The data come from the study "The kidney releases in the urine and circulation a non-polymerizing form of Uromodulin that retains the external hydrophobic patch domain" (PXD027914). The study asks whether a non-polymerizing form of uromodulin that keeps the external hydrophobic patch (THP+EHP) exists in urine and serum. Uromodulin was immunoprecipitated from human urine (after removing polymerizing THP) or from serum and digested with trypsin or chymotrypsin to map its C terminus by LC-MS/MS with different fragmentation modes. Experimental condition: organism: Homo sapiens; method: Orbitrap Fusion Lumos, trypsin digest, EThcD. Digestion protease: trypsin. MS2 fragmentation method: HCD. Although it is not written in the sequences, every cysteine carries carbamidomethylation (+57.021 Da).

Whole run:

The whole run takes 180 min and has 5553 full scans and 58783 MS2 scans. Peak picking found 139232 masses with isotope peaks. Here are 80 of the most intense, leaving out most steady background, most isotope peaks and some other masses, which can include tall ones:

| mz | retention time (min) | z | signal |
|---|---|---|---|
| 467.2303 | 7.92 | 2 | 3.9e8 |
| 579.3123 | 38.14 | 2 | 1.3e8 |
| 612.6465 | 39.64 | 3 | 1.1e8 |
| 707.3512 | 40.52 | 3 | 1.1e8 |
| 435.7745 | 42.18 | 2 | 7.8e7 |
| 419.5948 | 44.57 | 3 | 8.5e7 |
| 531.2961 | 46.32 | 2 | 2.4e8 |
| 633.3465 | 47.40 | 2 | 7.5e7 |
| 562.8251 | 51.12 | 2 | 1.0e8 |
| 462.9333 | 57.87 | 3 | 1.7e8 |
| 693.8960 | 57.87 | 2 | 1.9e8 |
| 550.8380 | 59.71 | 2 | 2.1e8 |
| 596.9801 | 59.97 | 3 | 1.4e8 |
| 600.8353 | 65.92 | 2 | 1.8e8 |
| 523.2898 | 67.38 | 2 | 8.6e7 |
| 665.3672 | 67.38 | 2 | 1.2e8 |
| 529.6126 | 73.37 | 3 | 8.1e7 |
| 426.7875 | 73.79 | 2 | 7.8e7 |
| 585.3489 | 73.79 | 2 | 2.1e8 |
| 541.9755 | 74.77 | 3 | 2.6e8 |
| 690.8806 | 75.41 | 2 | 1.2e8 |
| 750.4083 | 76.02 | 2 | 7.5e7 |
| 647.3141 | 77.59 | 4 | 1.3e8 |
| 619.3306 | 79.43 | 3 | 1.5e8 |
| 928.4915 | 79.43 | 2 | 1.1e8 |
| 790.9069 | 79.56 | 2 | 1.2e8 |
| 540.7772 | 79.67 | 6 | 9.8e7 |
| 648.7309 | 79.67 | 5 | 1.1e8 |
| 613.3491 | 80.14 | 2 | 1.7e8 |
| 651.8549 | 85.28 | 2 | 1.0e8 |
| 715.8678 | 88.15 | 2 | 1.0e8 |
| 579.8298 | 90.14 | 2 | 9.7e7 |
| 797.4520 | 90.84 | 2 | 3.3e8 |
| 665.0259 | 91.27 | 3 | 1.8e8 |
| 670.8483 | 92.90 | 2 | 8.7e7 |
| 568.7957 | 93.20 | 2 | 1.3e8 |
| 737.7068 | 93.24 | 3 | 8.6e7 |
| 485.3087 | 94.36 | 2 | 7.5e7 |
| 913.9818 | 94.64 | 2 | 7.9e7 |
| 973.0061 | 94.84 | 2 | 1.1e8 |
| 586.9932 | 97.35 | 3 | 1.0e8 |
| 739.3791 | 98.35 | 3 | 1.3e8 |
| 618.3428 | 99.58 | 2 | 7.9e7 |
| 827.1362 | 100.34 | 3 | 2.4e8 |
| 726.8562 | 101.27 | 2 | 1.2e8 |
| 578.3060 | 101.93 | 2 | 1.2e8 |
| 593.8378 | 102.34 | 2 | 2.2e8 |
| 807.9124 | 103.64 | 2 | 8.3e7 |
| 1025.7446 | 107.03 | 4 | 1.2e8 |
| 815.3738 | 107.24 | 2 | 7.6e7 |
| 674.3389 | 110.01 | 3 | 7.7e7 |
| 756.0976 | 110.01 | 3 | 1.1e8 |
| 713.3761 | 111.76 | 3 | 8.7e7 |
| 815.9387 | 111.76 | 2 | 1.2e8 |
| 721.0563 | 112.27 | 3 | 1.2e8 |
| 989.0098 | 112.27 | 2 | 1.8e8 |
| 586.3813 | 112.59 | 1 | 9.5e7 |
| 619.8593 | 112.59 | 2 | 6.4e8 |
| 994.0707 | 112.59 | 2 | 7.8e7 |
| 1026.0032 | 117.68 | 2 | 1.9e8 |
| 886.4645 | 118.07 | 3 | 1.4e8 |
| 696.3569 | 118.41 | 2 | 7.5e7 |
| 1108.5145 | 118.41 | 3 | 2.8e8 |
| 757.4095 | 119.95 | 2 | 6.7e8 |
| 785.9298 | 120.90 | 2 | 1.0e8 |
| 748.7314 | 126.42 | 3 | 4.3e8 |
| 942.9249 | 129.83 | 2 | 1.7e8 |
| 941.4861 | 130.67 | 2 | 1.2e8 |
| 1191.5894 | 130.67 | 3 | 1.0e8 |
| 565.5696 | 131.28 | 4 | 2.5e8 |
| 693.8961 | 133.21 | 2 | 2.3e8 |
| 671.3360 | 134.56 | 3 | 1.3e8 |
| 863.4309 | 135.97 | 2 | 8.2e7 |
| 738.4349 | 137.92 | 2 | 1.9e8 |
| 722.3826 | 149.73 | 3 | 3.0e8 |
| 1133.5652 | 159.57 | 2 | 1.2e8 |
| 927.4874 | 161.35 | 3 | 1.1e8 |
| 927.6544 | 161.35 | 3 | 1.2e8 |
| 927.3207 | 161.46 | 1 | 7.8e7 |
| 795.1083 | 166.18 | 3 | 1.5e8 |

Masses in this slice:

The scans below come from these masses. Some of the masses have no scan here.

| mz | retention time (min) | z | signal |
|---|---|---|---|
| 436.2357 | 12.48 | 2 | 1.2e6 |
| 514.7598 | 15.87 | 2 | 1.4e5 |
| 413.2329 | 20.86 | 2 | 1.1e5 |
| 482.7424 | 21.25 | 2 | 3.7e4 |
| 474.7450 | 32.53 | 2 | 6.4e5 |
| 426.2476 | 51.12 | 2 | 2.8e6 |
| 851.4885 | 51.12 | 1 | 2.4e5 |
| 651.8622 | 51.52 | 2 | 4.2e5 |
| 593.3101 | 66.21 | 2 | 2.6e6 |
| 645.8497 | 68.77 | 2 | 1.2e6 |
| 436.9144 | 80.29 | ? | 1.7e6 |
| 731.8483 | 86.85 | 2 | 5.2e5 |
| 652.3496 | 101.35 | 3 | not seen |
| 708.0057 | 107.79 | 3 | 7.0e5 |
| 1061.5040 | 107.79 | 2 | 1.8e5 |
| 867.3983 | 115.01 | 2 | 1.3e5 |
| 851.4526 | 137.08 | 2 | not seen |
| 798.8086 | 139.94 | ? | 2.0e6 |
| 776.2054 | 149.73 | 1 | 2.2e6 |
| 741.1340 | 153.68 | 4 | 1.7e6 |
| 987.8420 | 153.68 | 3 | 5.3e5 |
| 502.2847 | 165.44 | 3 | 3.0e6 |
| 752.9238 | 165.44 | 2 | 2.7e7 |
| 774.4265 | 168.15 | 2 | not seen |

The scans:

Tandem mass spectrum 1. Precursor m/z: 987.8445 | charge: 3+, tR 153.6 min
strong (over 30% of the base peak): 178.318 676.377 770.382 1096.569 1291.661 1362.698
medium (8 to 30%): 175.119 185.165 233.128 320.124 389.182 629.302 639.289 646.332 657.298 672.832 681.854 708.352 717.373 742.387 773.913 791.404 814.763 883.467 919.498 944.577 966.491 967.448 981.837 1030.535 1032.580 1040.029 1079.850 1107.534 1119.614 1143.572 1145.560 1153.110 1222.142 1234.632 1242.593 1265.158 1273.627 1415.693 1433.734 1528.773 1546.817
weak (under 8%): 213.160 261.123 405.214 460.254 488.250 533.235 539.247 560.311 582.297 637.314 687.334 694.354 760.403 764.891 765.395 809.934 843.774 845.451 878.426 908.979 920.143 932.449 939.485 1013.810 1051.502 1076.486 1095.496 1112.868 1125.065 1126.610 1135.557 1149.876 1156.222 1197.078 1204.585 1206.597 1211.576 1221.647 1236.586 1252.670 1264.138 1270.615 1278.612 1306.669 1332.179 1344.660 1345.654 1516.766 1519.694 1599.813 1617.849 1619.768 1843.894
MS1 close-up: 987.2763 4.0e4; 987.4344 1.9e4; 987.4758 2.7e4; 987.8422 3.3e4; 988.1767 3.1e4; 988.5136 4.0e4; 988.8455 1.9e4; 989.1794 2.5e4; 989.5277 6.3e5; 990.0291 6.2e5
Match: FGDLSHILFDQAALAAGDSLKDPAAYVR
How sure: 0.99
Fragment matches: 676.377 is y6, 1096.569 is y21^2+, 1291.661 is y12, 1362.698 is y13, 770.382 is b7, 1433.734 is y14, 657.298 is b6, 791.404 is y7, 1040.029 is y20^2+, 1415.693 is b13, 1143.572 is b22^2+, 708.352 is b13^2+, 919.498 is y8, 672.832 is b12^2+, 883.467 is b8, 1119.614 is y10, 1153.110 is y22^2+, 1222.142 is y23^2+ isotope, 646.332 is y12^2+, 1030.535 is b9, 981.837 is prec-18^3+, 1528.773 is b14, 681.854 is y13^2+, 742.387 is a7, 966.491 is y19^2+, 320.124 is b3, 629.302 is a6, 717.373 is y14^2+, 639.289 is b6-18, 1234.632 is y11, 1546.817 is y15, 175.119 is y1, 773.913 is y15^2+, 1273.627 is b11, 1265.158 is y24^2+, 1145.560 is b10, 1032.580 is y9, 1345.654 is b12 isotope, 637.314 is b11^2+, 1617.849 is y16, 460.254 is y8^2+, 1344.660 is b12, 1599.813 is b15, 560.311 is y10^2+, 908.979 is y18^2+, 1221.647 is y23^2+, 765.395 is y15-17^2+, 764.891 is b14^2+, 405.214 is internal AAYV

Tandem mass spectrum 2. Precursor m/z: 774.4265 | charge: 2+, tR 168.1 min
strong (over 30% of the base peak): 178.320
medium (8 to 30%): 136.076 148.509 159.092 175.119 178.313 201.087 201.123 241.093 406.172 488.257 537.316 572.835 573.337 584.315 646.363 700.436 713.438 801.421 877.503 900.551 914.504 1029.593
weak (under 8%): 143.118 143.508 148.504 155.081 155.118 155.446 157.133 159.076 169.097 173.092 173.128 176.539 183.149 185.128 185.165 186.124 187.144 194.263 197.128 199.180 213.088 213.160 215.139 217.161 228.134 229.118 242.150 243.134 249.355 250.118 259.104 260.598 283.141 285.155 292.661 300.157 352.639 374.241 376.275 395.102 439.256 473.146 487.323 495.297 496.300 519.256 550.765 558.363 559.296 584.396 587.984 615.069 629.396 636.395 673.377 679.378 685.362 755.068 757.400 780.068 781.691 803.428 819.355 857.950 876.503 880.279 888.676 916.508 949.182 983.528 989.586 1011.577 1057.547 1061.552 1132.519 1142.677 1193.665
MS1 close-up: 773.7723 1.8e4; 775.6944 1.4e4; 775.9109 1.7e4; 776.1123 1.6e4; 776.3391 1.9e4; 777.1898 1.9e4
Match: [+43.0058]-TNFLETVAAALNLK
How sure: 0.40
Fragment matches: 406.172 is b3, 1029.593 is y10, 700.436 is y7, 241.093 is b2-18, 900.551 is y9, 1142.677 is y11, 519.256 is b4, 629.396 is y6, 259.104 is b2, 487.323 is y4, 558.363 is y5, 1011.577 is y10-18, 374.241 is y3

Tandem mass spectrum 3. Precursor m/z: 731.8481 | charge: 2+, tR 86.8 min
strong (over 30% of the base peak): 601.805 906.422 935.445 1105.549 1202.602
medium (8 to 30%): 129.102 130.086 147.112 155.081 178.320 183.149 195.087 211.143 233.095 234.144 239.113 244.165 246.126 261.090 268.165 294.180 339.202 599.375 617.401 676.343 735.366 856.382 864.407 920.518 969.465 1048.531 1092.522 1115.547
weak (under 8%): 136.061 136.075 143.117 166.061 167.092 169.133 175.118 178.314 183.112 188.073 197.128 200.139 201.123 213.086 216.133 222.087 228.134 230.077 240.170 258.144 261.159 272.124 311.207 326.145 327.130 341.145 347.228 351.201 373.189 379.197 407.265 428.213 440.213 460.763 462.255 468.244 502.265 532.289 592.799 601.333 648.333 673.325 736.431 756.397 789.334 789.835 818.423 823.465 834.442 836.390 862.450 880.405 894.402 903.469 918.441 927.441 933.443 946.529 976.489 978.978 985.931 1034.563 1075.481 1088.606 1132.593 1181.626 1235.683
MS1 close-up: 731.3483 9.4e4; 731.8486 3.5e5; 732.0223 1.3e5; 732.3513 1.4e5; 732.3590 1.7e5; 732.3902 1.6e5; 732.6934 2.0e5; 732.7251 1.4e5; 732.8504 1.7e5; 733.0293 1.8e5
Match: MEPGLAESWDISK
How sure: 0.99
Fragment matches: 601.805 is y11^2+, 935.445 is y8, 1202.602 is y11, 1105.549 is y10, 129.102 is y1-18, 233.095 is a2, 864.407 is y7, 268.165 is internal PGL, 147.112 is y1, 735.366 is y6, 261.090 is b2, 1048.531 is y9, 234.144 is y2, 339.202 is internal PGLA, 130.086 is y1-17, 347.228 is y3, 468.244 is internal PGLAE, 648.333 is y5, 216.133 is y2-18, 462.255 is y4, 592.799 is y11-18^2+

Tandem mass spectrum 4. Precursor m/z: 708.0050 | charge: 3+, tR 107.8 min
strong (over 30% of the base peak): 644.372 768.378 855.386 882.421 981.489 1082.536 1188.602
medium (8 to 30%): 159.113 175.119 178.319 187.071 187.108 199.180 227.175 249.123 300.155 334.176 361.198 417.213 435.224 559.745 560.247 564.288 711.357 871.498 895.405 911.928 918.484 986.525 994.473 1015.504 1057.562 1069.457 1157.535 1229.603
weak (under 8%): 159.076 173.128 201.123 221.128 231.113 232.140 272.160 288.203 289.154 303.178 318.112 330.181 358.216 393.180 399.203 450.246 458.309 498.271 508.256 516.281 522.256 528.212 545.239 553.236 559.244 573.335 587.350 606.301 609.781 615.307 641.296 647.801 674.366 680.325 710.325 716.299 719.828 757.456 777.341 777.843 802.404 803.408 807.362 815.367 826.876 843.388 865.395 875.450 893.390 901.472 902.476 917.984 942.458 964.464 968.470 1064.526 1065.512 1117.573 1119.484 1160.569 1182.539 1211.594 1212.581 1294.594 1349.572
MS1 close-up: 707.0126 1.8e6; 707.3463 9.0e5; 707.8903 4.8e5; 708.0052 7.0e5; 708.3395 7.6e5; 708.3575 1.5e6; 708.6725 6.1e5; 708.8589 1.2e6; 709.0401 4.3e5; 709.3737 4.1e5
Match: GELIGVDGSHYVGQFSDWR
How sure: 0.99
Fragment matches: 855.386 is y15^2+, 361.198 is y2, 300.155 is b3, 895.405 is y7, 187.071 is b2, 911.928 is y16^2+, 994.473 is y8, 1157.535 is y9, 175.119 is y1, 777.843 is y13^2+ isotope, 719.828 is y12^2+, 777.341 is y13^2+, 159.076 is a2, 710.325 is y5, 647.801 is y10^2+, 968.470 is y17^2+, 826.876 is y14^2+, 272.160 is a3, 1294.594 is y10
Probably co-isolated: SVFTVNGFNFAGR, charge 2, m/z 708.36; its peaks: 187.108 is b2, 232.140 is y2, 303.178 is y3, 334.176 is b3, 435.224 is b4, 450.246 is y4, 564.288 is y5, 711.357 is y6, 768.378 is y7, 882.421 is y8, 981.489 is y9, 1082.536 is y10, 1229.603 is y11

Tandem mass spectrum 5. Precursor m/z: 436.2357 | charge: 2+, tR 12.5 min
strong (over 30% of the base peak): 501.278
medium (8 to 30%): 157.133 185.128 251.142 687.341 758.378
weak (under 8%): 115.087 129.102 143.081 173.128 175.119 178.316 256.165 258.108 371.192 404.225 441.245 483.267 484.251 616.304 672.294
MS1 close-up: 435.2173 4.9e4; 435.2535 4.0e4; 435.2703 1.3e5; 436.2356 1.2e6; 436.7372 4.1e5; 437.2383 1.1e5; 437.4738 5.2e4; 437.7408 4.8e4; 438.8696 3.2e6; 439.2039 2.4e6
Match: LAADPGATR
How sure: 0.99
Fragment matches: 501.278 is y5, 185.128 is b2, 157.133 is a2, 687.341 is y7, 758.378 is y8, 251.142 is y5^2+, 616.304 is y6, 404.225 is y4, 175.119 is y1, 484.251 is y5-17, 258.108 is internal AAD, 256.165 is b3, 371.192 is b4, 143.081 is internal AA, 115.087 is internal AA-28, 483.267 is y5-18

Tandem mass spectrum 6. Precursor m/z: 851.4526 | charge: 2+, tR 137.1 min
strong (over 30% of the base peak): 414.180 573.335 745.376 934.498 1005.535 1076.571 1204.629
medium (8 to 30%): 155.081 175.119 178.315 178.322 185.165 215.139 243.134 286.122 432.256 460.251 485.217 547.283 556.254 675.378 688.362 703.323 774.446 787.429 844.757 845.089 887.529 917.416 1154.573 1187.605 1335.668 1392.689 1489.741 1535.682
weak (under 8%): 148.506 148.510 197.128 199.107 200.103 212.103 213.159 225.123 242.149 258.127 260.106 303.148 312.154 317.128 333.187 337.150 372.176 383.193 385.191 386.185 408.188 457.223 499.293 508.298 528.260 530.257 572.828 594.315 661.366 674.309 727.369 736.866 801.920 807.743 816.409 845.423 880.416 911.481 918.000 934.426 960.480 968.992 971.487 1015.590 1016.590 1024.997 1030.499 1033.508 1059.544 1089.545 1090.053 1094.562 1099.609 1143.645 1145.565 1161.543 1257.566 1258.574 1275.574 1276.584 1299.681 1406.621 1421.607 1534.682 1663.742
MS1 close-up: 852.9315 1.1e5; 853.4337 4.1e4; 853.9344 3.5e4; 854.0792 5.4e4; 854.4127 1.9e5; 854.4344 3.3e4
Match: VLPGMQAAFVDIGLDR
How sure: 0.99
Fragment matches: 745.376 is y14^2+, 1076.571 is y10, 1005.535 is y9, 934.498 is y8, 1204.629 is y11, 573.335 is y5, 414.180 is internal PGMQ, 1489.741 is y14, 787.429 is y7, 688.362 is y6, 1392.689 is y13, 485.217 is internal PGMQA, 460.251 is y4, 286.122 is internal PGM, 155.081 is internal PG, 556.254 is internal PGMQAA, 185.165 is a2, 175.119 is y1, 1335.668 is y12, 1187.605 is y11-17, 213.159 is b2, 801.920 is y15^2+, 736.866 is y14-17^2+, 1299.681 is b13, 260.106 is internal MQ, 317.128 is internal GMQ, 1059.544 is y10-17, 200.103 is internal QA

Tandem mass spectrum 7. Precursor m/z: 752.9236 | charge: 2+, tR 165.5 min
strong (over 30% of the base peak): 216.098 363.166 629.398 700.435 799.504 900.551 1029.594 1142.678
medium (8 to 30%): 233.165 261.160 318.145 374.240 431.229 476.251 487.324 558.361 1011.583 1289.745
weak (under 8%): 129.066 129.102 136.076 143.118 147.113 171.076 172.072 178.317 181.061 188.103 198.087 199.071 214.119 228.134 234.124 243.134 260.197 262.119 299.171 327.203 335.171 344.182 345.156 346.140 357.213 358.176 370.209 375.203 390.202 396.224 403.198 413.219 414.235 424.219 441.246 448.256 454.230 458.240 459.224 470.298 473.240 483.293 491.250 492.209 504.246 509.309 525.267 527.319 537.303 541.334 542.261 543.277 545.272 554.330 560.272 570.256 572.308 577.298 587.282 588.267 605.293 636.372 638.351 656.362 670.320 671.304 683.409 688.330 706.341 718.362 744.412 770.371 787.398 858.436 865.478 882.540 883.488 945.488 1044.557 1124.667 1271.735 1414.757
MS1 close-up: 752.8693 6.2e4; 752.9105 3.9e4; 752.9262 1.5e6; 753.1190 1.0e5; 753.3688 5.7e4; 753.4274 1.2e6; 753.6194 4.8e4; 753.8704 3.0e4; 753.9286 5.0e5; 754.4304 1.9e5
Match: TNFLETVAAALNLK
How sure: 0.99
Fragment matches: 216.098 is b2, 1029.594 is y10, 700.435 is y7, 363.166 is b3, 900.551 is y9, 1142.678 is y11, 799.504 is y8, 629.398 is y6, 558.361 is y5, 374.240 is y3, 1289.745 is y12, 487.324 is y4, 1011.583 is y10-18, 233.165 is internal FL-28, 476.251 is b4, 261.160 is internal FL, 357.213 is y3-17, 688.330 is b6-18, 459.224 is b4-17, 605.293 is b5, 260.197 is y2, 448.256 is a4, 390.202 is internal FLE, 188.103 is a2, 346.140 is b3-17, 335.171 is a3, 262.119 is internal NF, 375.203 is internal NFL, 147.113 is y1, 199.071 is b2-17, 1124.667 is y11-18, 234.124 is internal NF-28, 345.156 is b3-18, 228.134 is internal LN, 787.398 is b7-18, 587.282 is b5-18, 129.102 is y1-18, 299.171 is internal ALN, 243.134 is internal LE, 370.209 is internal AALN, 706.341 is b6, 214.119 is internal AAA, 588.267 is b5-17, 577.298 is a5, 470.298 is y4-17, 327.203 is internal AAAL, 198.087 is b2-18, 458.240 is b4-18, 344.182 is internal LET, 504.246 is internal NFLE, 683.409 is y7-17, 1271.735 is y12-18, 882.540 is y9-18, 491.250 is internal FLET, 541.334 is y5-17, 744.412 is prec-17^2+, 858.436 is b8-18, 636.372 is y12-18^2+

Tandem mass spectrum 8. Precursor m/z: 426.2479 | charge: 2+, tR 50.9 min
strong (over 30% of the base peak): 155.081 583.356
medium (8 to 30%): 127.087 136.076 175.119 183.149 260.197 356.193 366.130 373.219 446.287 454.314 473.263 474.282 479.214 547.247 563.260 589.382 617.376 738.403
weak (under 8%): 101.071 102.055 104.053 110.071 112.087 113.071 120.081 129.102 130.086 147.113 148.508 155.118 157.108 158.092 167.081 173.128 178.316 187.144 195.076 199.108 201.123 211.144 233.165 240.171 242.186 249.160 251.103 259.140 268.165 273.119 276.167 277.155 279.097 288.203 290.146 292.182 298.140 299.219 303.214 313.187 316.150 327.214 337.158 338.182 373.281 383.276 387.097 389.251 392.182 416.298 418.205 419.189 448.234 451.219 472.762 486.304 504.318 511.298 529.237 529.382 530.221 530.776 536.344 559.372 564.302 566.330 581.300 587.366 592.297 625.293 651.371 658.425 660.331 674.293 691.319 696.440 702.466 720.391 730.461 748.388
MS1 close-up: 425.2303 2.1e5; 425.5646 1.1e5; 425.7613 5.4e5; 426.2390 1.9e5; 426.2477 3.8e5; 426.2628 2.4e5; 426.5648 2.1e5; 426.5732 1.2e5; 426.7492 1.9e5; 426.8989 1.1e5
Match: LSDYLLK
How sure: 0.99
Fragment matches: 738.403 is y6, 136.076 is immonium Y, 260.197 is y2, 479.214 is b4, 651.371 is y5, 536.344 is y4, 173.128 is a2, 129.102 is y1-18, 147.113 is y1, 201.123 is b2, 373.281 is y3, 451.219 is a4, 130.086 is y1-17, 592.297 is b5, 242.186 is y2-18, 316.150 is b3, 298.140 is b3-18, 564.302 is a5, 720.391 is y6-18
Probably co-isolated: GPIPLPTR, charge 2, m/z 425.76; its peaks: 155.081 is b2, 175.119 is y1, 268.165 is b3, 276.167 is y2, 373.219 is y3, 486.304 is y4, 583.356 is y5, 696.440 is y6

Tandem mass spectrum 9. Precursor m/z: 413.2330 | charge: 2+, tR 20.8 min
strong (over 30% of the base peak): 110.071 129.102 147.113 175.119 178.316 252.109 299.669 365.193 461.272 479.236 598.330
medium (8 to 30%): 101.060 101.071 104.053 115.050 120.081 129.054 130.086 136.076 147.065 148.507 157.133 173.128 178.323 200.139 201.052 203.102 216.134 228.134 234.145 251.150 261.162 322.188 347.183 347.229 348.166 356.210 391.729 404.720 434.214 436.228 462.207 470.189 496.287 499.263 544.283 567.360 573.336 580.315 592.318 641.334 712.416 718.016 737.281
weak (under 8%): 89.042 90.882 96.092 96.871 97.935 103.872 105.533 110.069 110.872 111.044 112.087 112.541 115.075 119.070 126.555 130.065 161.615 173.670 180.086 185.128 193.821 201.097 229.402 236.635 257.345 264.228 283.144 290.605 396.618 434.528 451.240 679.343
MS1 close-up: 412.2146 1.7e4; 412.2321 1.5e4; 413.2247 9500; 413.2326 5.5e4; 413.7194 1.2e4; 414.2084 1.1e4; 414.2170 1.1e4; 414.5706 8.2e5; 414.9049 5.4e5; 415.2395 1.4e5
Match: [+43.0058]-ALHNLSK
How sure: 0.85
Fragment matches: 299.669 is y5^2+, 129.102 is y1-18, 598.330 is y5, 110.071 is immonium H, 461.272 is y4, 147.113 is y1, 252.109 is internal HN, 479.236 is b4, 365.193 is b3, 356.210 is y6^2+, 130.086 is y1-17, 234.145 is y2, 115.050 is b1, 404.720 is prec-17^2+, 251.150 is internal LH, 347.183 is b3-18, 580.315 is y5-18, 200.139 is a2, 216.134 is y2-18, 347.229 is y3, 228.134 is b2, 462.207 is b4-17, 592.318 is b5, 451.240 is a4

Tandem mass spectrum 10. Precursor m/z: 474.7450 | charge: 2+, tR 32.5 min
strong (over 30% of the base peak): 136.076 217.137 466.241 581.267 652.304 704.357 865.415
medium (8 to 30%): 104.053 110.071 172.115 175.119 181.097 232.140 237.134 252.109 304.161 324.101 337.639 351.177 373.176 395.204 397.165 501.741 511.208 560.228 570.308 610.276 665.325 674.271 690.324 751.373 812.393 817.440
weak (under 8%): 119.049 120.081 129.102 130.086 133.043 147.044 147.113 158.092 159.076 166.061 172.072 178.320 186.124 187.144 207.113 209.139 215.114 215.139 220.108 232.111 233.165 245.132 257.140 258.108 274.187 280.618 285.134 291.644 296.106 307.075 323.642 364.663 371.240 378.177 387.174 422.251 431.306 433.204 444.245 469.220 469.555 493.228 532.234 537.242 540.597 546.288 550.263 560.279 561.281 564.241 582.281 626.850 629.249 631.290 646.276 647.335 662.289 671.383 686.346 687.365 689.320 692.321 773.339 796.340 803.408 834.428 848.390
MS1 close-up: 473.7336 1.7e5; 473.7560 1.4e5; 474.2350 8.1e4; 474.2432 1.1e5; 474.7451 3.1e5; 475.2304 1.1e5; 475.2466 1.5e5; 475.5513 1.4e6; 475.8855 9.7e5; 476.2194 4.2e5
Match: MLGTIEER
How sure: 0.99
Fragment matches: 704.357 is y6, 217.137 is a2, 175.119 is y1, 817.440 is y7, 104.053 is immonium M, 304.161 is y2, 546.288 is y4, 245.132 is b2, 686.346 is y6-18, 647.335 is y5, 158.092 is y1-17, 433.204 is y3
Probably co-isolated: YCVHNVADAYGR, charge 3, m/z 475.55; its peaks: 232.140 is y2, 324.101 is b2, 395.204 is y3, 466.241 is y4, 560.228 is b4, 581.267 is y5, 652.304 is y6, 674.271 is b5, 751.373 is y7, 773.339 is b6, 865.415 is y8

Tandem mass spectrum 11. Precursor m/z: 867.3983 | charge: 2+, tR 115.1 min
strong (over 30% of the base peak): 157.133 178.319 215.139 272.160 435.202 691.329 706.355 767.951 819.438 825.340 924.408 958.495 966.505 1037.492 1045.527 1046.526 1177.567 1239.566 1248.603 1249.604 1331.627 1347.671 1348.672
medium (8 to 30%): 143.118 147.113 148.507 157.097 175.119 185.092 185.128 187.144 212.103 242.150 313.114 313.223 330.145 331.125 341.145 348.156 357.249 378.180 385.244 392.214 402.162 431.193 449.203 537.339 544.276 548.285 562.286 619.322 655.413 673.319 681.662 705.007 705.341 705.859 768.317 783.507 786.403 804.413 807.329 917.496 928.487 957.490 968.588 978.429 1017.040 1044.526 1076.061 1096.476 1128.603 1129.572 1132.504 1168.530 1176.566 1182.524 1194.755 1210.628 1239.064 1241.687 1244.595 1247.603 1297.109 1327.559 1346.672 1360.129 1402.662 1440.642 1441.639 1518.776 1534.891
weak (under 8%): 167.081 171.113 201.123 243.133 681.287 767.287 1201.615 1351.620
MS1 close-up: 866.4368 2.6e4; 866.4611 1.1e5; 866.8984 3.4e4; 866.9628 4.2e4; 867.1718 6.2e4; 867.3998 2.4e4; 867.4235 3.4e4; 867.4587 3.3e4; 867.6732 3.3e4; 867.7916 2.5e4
Match: DSQASDYFISALGCAK via the M+1 peak
How sure: 0.99
Fragment matches: 706.355 is y7, 966.505 is y9, 1331.627 is y12, 435.202 is y4, 819.438 is y8, 1402.662 is y13, 1129.572 is y10, 548.285 is y5, 402.162 is b4, 1244.595 is y11, 331.125 is b3, 619.322 is y6, 313.114 is b3-18, 147.113 is y1, 378.180 is y3, 767.287 is b7, 201.123 is y2-17

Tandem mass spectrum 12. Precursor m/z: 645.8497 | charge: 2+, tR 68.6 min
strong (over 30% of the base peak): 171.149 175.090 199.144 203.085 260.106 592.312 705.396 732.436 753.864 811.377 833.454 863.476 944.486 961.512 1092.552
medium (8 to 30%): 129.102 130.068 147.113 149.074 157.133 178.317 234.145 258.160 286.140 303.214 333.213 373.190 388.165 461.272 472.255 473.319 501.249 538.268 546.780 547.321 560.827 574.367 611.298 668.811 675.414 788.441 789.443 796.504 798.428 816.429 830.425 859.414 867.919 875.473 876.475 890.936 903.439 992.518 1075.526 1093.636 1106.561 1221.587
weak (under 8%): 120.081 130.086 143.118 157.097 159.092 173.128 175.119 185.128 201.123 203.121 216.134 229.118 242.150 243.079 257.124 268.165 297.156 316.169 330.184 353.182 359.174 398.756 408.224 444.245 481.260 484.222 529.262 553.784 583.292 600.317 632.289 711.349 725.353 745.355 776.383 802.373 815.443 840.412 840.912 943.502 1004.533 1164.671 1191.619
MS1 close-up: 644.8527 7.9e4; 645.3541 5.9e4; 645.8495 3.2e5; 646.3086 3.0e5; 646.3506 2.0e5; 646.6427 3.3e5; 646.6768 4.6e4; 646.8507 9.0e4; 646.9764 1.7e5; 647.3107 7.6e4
Match: VVMQQLMQVSK
How sure: 0.99
Fragment matches: 1092.552 is y9, 171.149 is a2, 199.144 is b2, 833.454 is y7, 705.396 is y6, 961.512 is y8, 592.312 is y5, 260.106 is internal MQ, 944.486 is y8-17, 234.145 is y2, 816.429 is y7-17, 129.102 is y1-18, 461.272 is y4, 333.213 is y3, 472.255 is y8-18^2+, 388.165 is internal MQQ, 501.249 is internal MQQL, 147.113 is y1, 546.780 is y9^2+, 830.425 is b7, 1075.526 is y9-17, 373.190 is internal QLM, 538.268 is y9-17^2+, 815.443 is y7-18, 1191.619 is y10, 943.502 is y8-18, 444.245 is y4-17, 257.124 is internal QQ, 242.150 is internal QL, 130.086 is y1-17, 359.174 is internal VMQ, 330.184 is b3, 481.260 is y8^2+, 408.224 is y7-18^2+, 216.134 is y2-18

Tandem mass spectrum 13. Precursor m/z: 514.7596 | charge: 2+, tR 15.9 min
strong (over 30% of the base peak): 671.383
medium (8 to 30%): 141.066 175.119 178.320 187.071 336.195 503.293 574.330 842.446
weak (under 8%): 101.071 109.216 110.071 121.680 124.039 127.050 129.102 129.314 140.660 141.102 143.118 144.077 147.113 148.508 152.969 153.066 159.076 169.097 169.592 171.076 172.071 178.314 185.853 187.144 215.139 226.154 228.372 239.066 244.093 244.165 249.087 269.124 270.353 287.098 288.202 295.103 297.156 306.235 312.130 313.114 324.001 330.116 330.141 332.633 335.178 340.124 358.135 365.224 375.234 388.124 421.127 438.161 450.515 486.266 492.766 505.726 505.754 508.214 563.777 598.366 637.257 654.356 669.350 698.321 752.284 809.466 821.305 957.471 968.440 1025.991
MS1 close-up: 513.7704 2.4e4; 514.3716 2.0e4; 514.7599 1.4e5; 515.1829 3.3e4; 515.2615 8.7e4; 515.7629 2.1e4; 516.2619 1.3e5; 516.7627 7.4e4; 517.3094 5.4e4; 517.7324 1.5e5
Match: ADGNPAQSLR
How sure: 0.99
Fragment matches: 671.383 is y6, 336.195 is y6^2+, 842.446 is y8, 187.071 is b2, 574.330 is y5, 503.293 is y4, 175.119 is y1, 375.234 is y3, 358.135 is b4, 172.071 is internal GN, 159.076 is a2, 654.356 is y6-17, 244.093 is b3, 505.754 is prec-18^2+, 637.257 is b7-17, 340.124 is b4-18, 287.098 is internal DGN, 169.097 is internal PA, 486.266 is y4-17, 957.471 is y9, 269.124 is internal GNP, 508.214 is b6-18, 438.161 is b5-17, 288.202 is y2, 330.141 is a4, 297.156 is internal PAQ, 141.102 is internal PA-28, 101.071 is immonium Q, 144.077 is internal GN-28

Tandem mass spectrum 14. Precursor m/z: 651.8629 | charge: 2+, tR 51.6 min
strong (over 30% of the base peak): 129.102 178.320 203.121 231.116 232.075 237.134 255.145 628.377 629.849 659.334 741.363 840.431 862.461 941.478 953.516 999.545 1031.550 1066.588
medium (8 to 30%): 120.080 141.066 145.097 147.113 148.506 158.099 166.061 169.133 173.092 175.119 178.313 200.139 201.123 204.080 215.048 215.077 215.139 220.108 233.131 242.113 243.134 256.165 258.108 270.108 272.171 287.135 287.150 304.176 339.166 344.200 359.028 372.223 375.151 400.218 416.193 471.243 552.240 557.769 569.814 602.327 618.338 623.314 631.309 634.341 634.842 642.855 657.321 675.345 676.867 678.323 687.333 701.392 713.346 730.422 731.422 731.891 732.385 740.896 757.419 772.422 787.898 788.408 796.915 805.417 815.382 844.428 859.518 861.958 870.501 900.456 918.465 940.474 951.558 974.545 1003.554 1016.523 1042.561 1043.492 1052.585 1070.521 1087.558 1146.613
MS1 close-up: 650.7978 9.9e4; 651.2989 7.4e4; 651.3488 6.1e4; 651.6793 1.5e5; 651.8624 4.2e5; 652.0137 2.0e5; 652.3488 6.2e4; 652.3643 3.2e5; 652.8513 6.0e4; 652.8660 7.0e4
Match: FRELEAATLPR
How sure: 0.75
Could also be: FRELEAATIPR (0.25)
Fragment matches, taking the likeliest candidate: 1031.550 is b9, 999.545 is y9, 255.145 is y2-17, 628.377 is y6, 287.150 is b2-17, 175.119 is y1, 757.419 is y7, 642.855 is prec-18^2+, 918.465 is b8, 1003.554 is a9, 870.501 is y8, 675.345 is b5, 416.193 is b3-17, 272.171 is y2, 304.176 is b2, 120.080 is immonium F, 569.814 is y10-17^2+, 900.456 is b8-18

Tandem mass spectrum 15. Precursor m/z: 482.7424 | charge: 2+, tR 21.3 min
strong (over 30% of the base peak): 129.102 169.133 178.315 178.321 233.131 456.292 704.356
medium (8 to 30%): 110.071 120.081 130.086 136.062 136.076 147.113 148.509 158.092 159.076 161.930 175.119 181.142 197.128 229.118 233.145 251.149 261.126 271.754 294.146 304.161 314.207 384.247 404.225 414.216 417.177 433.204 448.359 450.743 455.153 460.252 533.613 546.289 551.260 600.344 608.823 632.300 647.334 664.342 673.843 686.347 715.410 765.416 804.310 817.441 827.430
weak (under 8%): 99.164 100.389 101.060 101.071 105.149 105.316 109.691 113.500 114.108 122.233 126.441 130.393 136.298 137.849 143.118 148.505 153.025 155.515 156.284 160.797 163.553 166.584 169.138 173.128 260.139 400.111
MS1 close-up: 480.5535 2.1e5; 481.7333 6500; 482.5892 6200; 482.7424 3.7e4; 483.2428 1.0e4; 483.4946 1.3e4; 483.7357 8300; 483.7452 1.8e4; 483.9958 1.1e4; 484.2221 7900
Compared with scan 10, this peptide measures about 15.99 Da heavier. The peaks in common include that scan's y1, y2, y3, y4, y5, y6 and y7. Moved by the same mass: that scan's b2 to 261.126.
Match: M[+15.9949]LGTIEER
How sure: 0.99
Fragment matches: 704.356 is y6, 233.131 is a2, 175.119 is y1, 450.743 is prec-64^2+, 817.441 is y7, 261.126 is b2, 433.204 is y3, 304.161 is y2, 647.334 is y5, 197.128 is b2-64, 686.347 is y6-18, 546.289 is y4, 158.092 is y1-17

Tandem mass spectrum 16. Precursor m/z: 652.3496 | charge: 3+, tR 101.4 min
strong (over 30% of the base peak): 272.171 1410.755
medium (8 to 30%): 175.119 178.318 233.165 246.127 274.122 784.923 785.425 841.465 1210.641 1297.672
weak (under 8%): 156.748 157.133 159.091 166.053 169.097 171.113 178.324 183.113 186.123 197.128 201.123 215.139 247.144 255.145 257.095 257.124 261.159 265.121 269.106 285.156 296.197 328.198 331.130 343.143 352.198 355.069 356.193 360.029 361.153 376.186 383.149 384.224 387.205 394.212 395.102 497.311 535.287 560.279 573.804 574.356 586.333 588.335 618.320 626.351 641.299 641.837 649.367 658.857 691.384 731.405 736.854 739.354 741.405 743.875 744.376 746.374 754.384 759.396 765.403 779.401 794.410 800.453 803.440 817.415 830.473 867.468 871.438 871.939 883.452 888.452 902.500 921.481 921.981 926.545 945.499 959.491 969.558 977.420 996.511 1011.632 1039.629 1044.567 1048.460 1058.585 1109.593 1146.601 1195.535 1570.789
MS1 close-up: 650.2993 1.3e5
Match: LCISTLEILGNTRPDPR
How sure: 0.99
Fragment matches: 272.171 is y2, 1297.672 is b12-18, 274.122 is b2, 841.465 is y15^2+, 785.425 is b14^2+ isotope, 246.127 is a2, 784.923 is b14^2+, 175.119 is y1, 817.415 is b7, 921.981 is y16^2+ isotope, 201.123 is internal IS, 741.405 is y6, 921.481 is y16^2+, 285.156 is internal LGN, 183.113 is internal IS-18, 387.205 is b3, 171.113 is internal LG, 197.128 is internal TL-18, 215.139 is internal TL, 343.143 is internal CIS-18, 255.145 is y2-17, 361.153 is internal CIS

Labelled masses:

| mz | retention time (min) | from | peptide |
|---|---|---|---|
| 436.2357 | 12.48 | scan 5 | LAADPGATR |
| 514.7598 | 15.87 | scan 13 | ADGNPAQSLR |
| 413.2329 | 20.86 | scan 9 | [+43.0058]-ALHNLSK |
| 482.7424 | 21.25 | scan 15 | M[+15.9949]LGTIEER |
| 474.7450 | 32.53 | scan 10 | MLGTIEER |
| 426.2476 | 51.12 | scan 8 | LSDYLLK |
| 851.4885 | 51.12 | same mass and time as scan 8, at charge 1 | LSDYLLK |
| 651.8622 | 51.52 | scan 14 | FRELEAATLPR (I or L uncertain) |
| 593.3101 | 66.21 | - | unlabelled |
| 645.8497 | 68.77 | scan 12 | VVMQQLMQVSK |
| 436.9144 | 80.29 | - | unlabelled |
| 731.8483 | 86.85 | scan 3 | MEPGLAESWDISK |
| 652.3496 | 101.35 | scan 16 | LCISTLEILGNTRPDPR |
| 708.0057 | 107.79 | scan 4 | GELIGVDGSHYVGQFSDWR |
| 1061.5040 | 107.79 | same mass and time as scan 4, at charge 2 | GELIGVDGSHYVGQFSDWR |
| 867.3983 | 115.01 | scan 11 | DSQASDYFISALGCAK via the M+1 peak |
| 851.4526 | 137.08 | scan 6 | VLPGMQAAFVDIGLDR |
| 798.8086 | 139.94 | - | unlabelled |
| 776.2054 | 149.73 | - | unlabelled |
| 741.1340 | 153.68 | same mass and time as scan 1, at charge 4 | FGDLSHILFDQAALAAGDSLKDPAAYVR |
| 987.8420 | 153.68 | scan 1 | FGDLSHILFDQAALAAGDSLKDPAAYVR |
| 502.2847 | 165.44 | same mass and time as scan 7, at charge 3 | TNFLETVAAALNLK |
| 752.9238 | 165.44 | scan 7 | TNFLETVAAALNLK |
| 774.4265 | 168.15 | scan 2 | [+43.0058]-TNFLETVAAALNLK (only a guess) |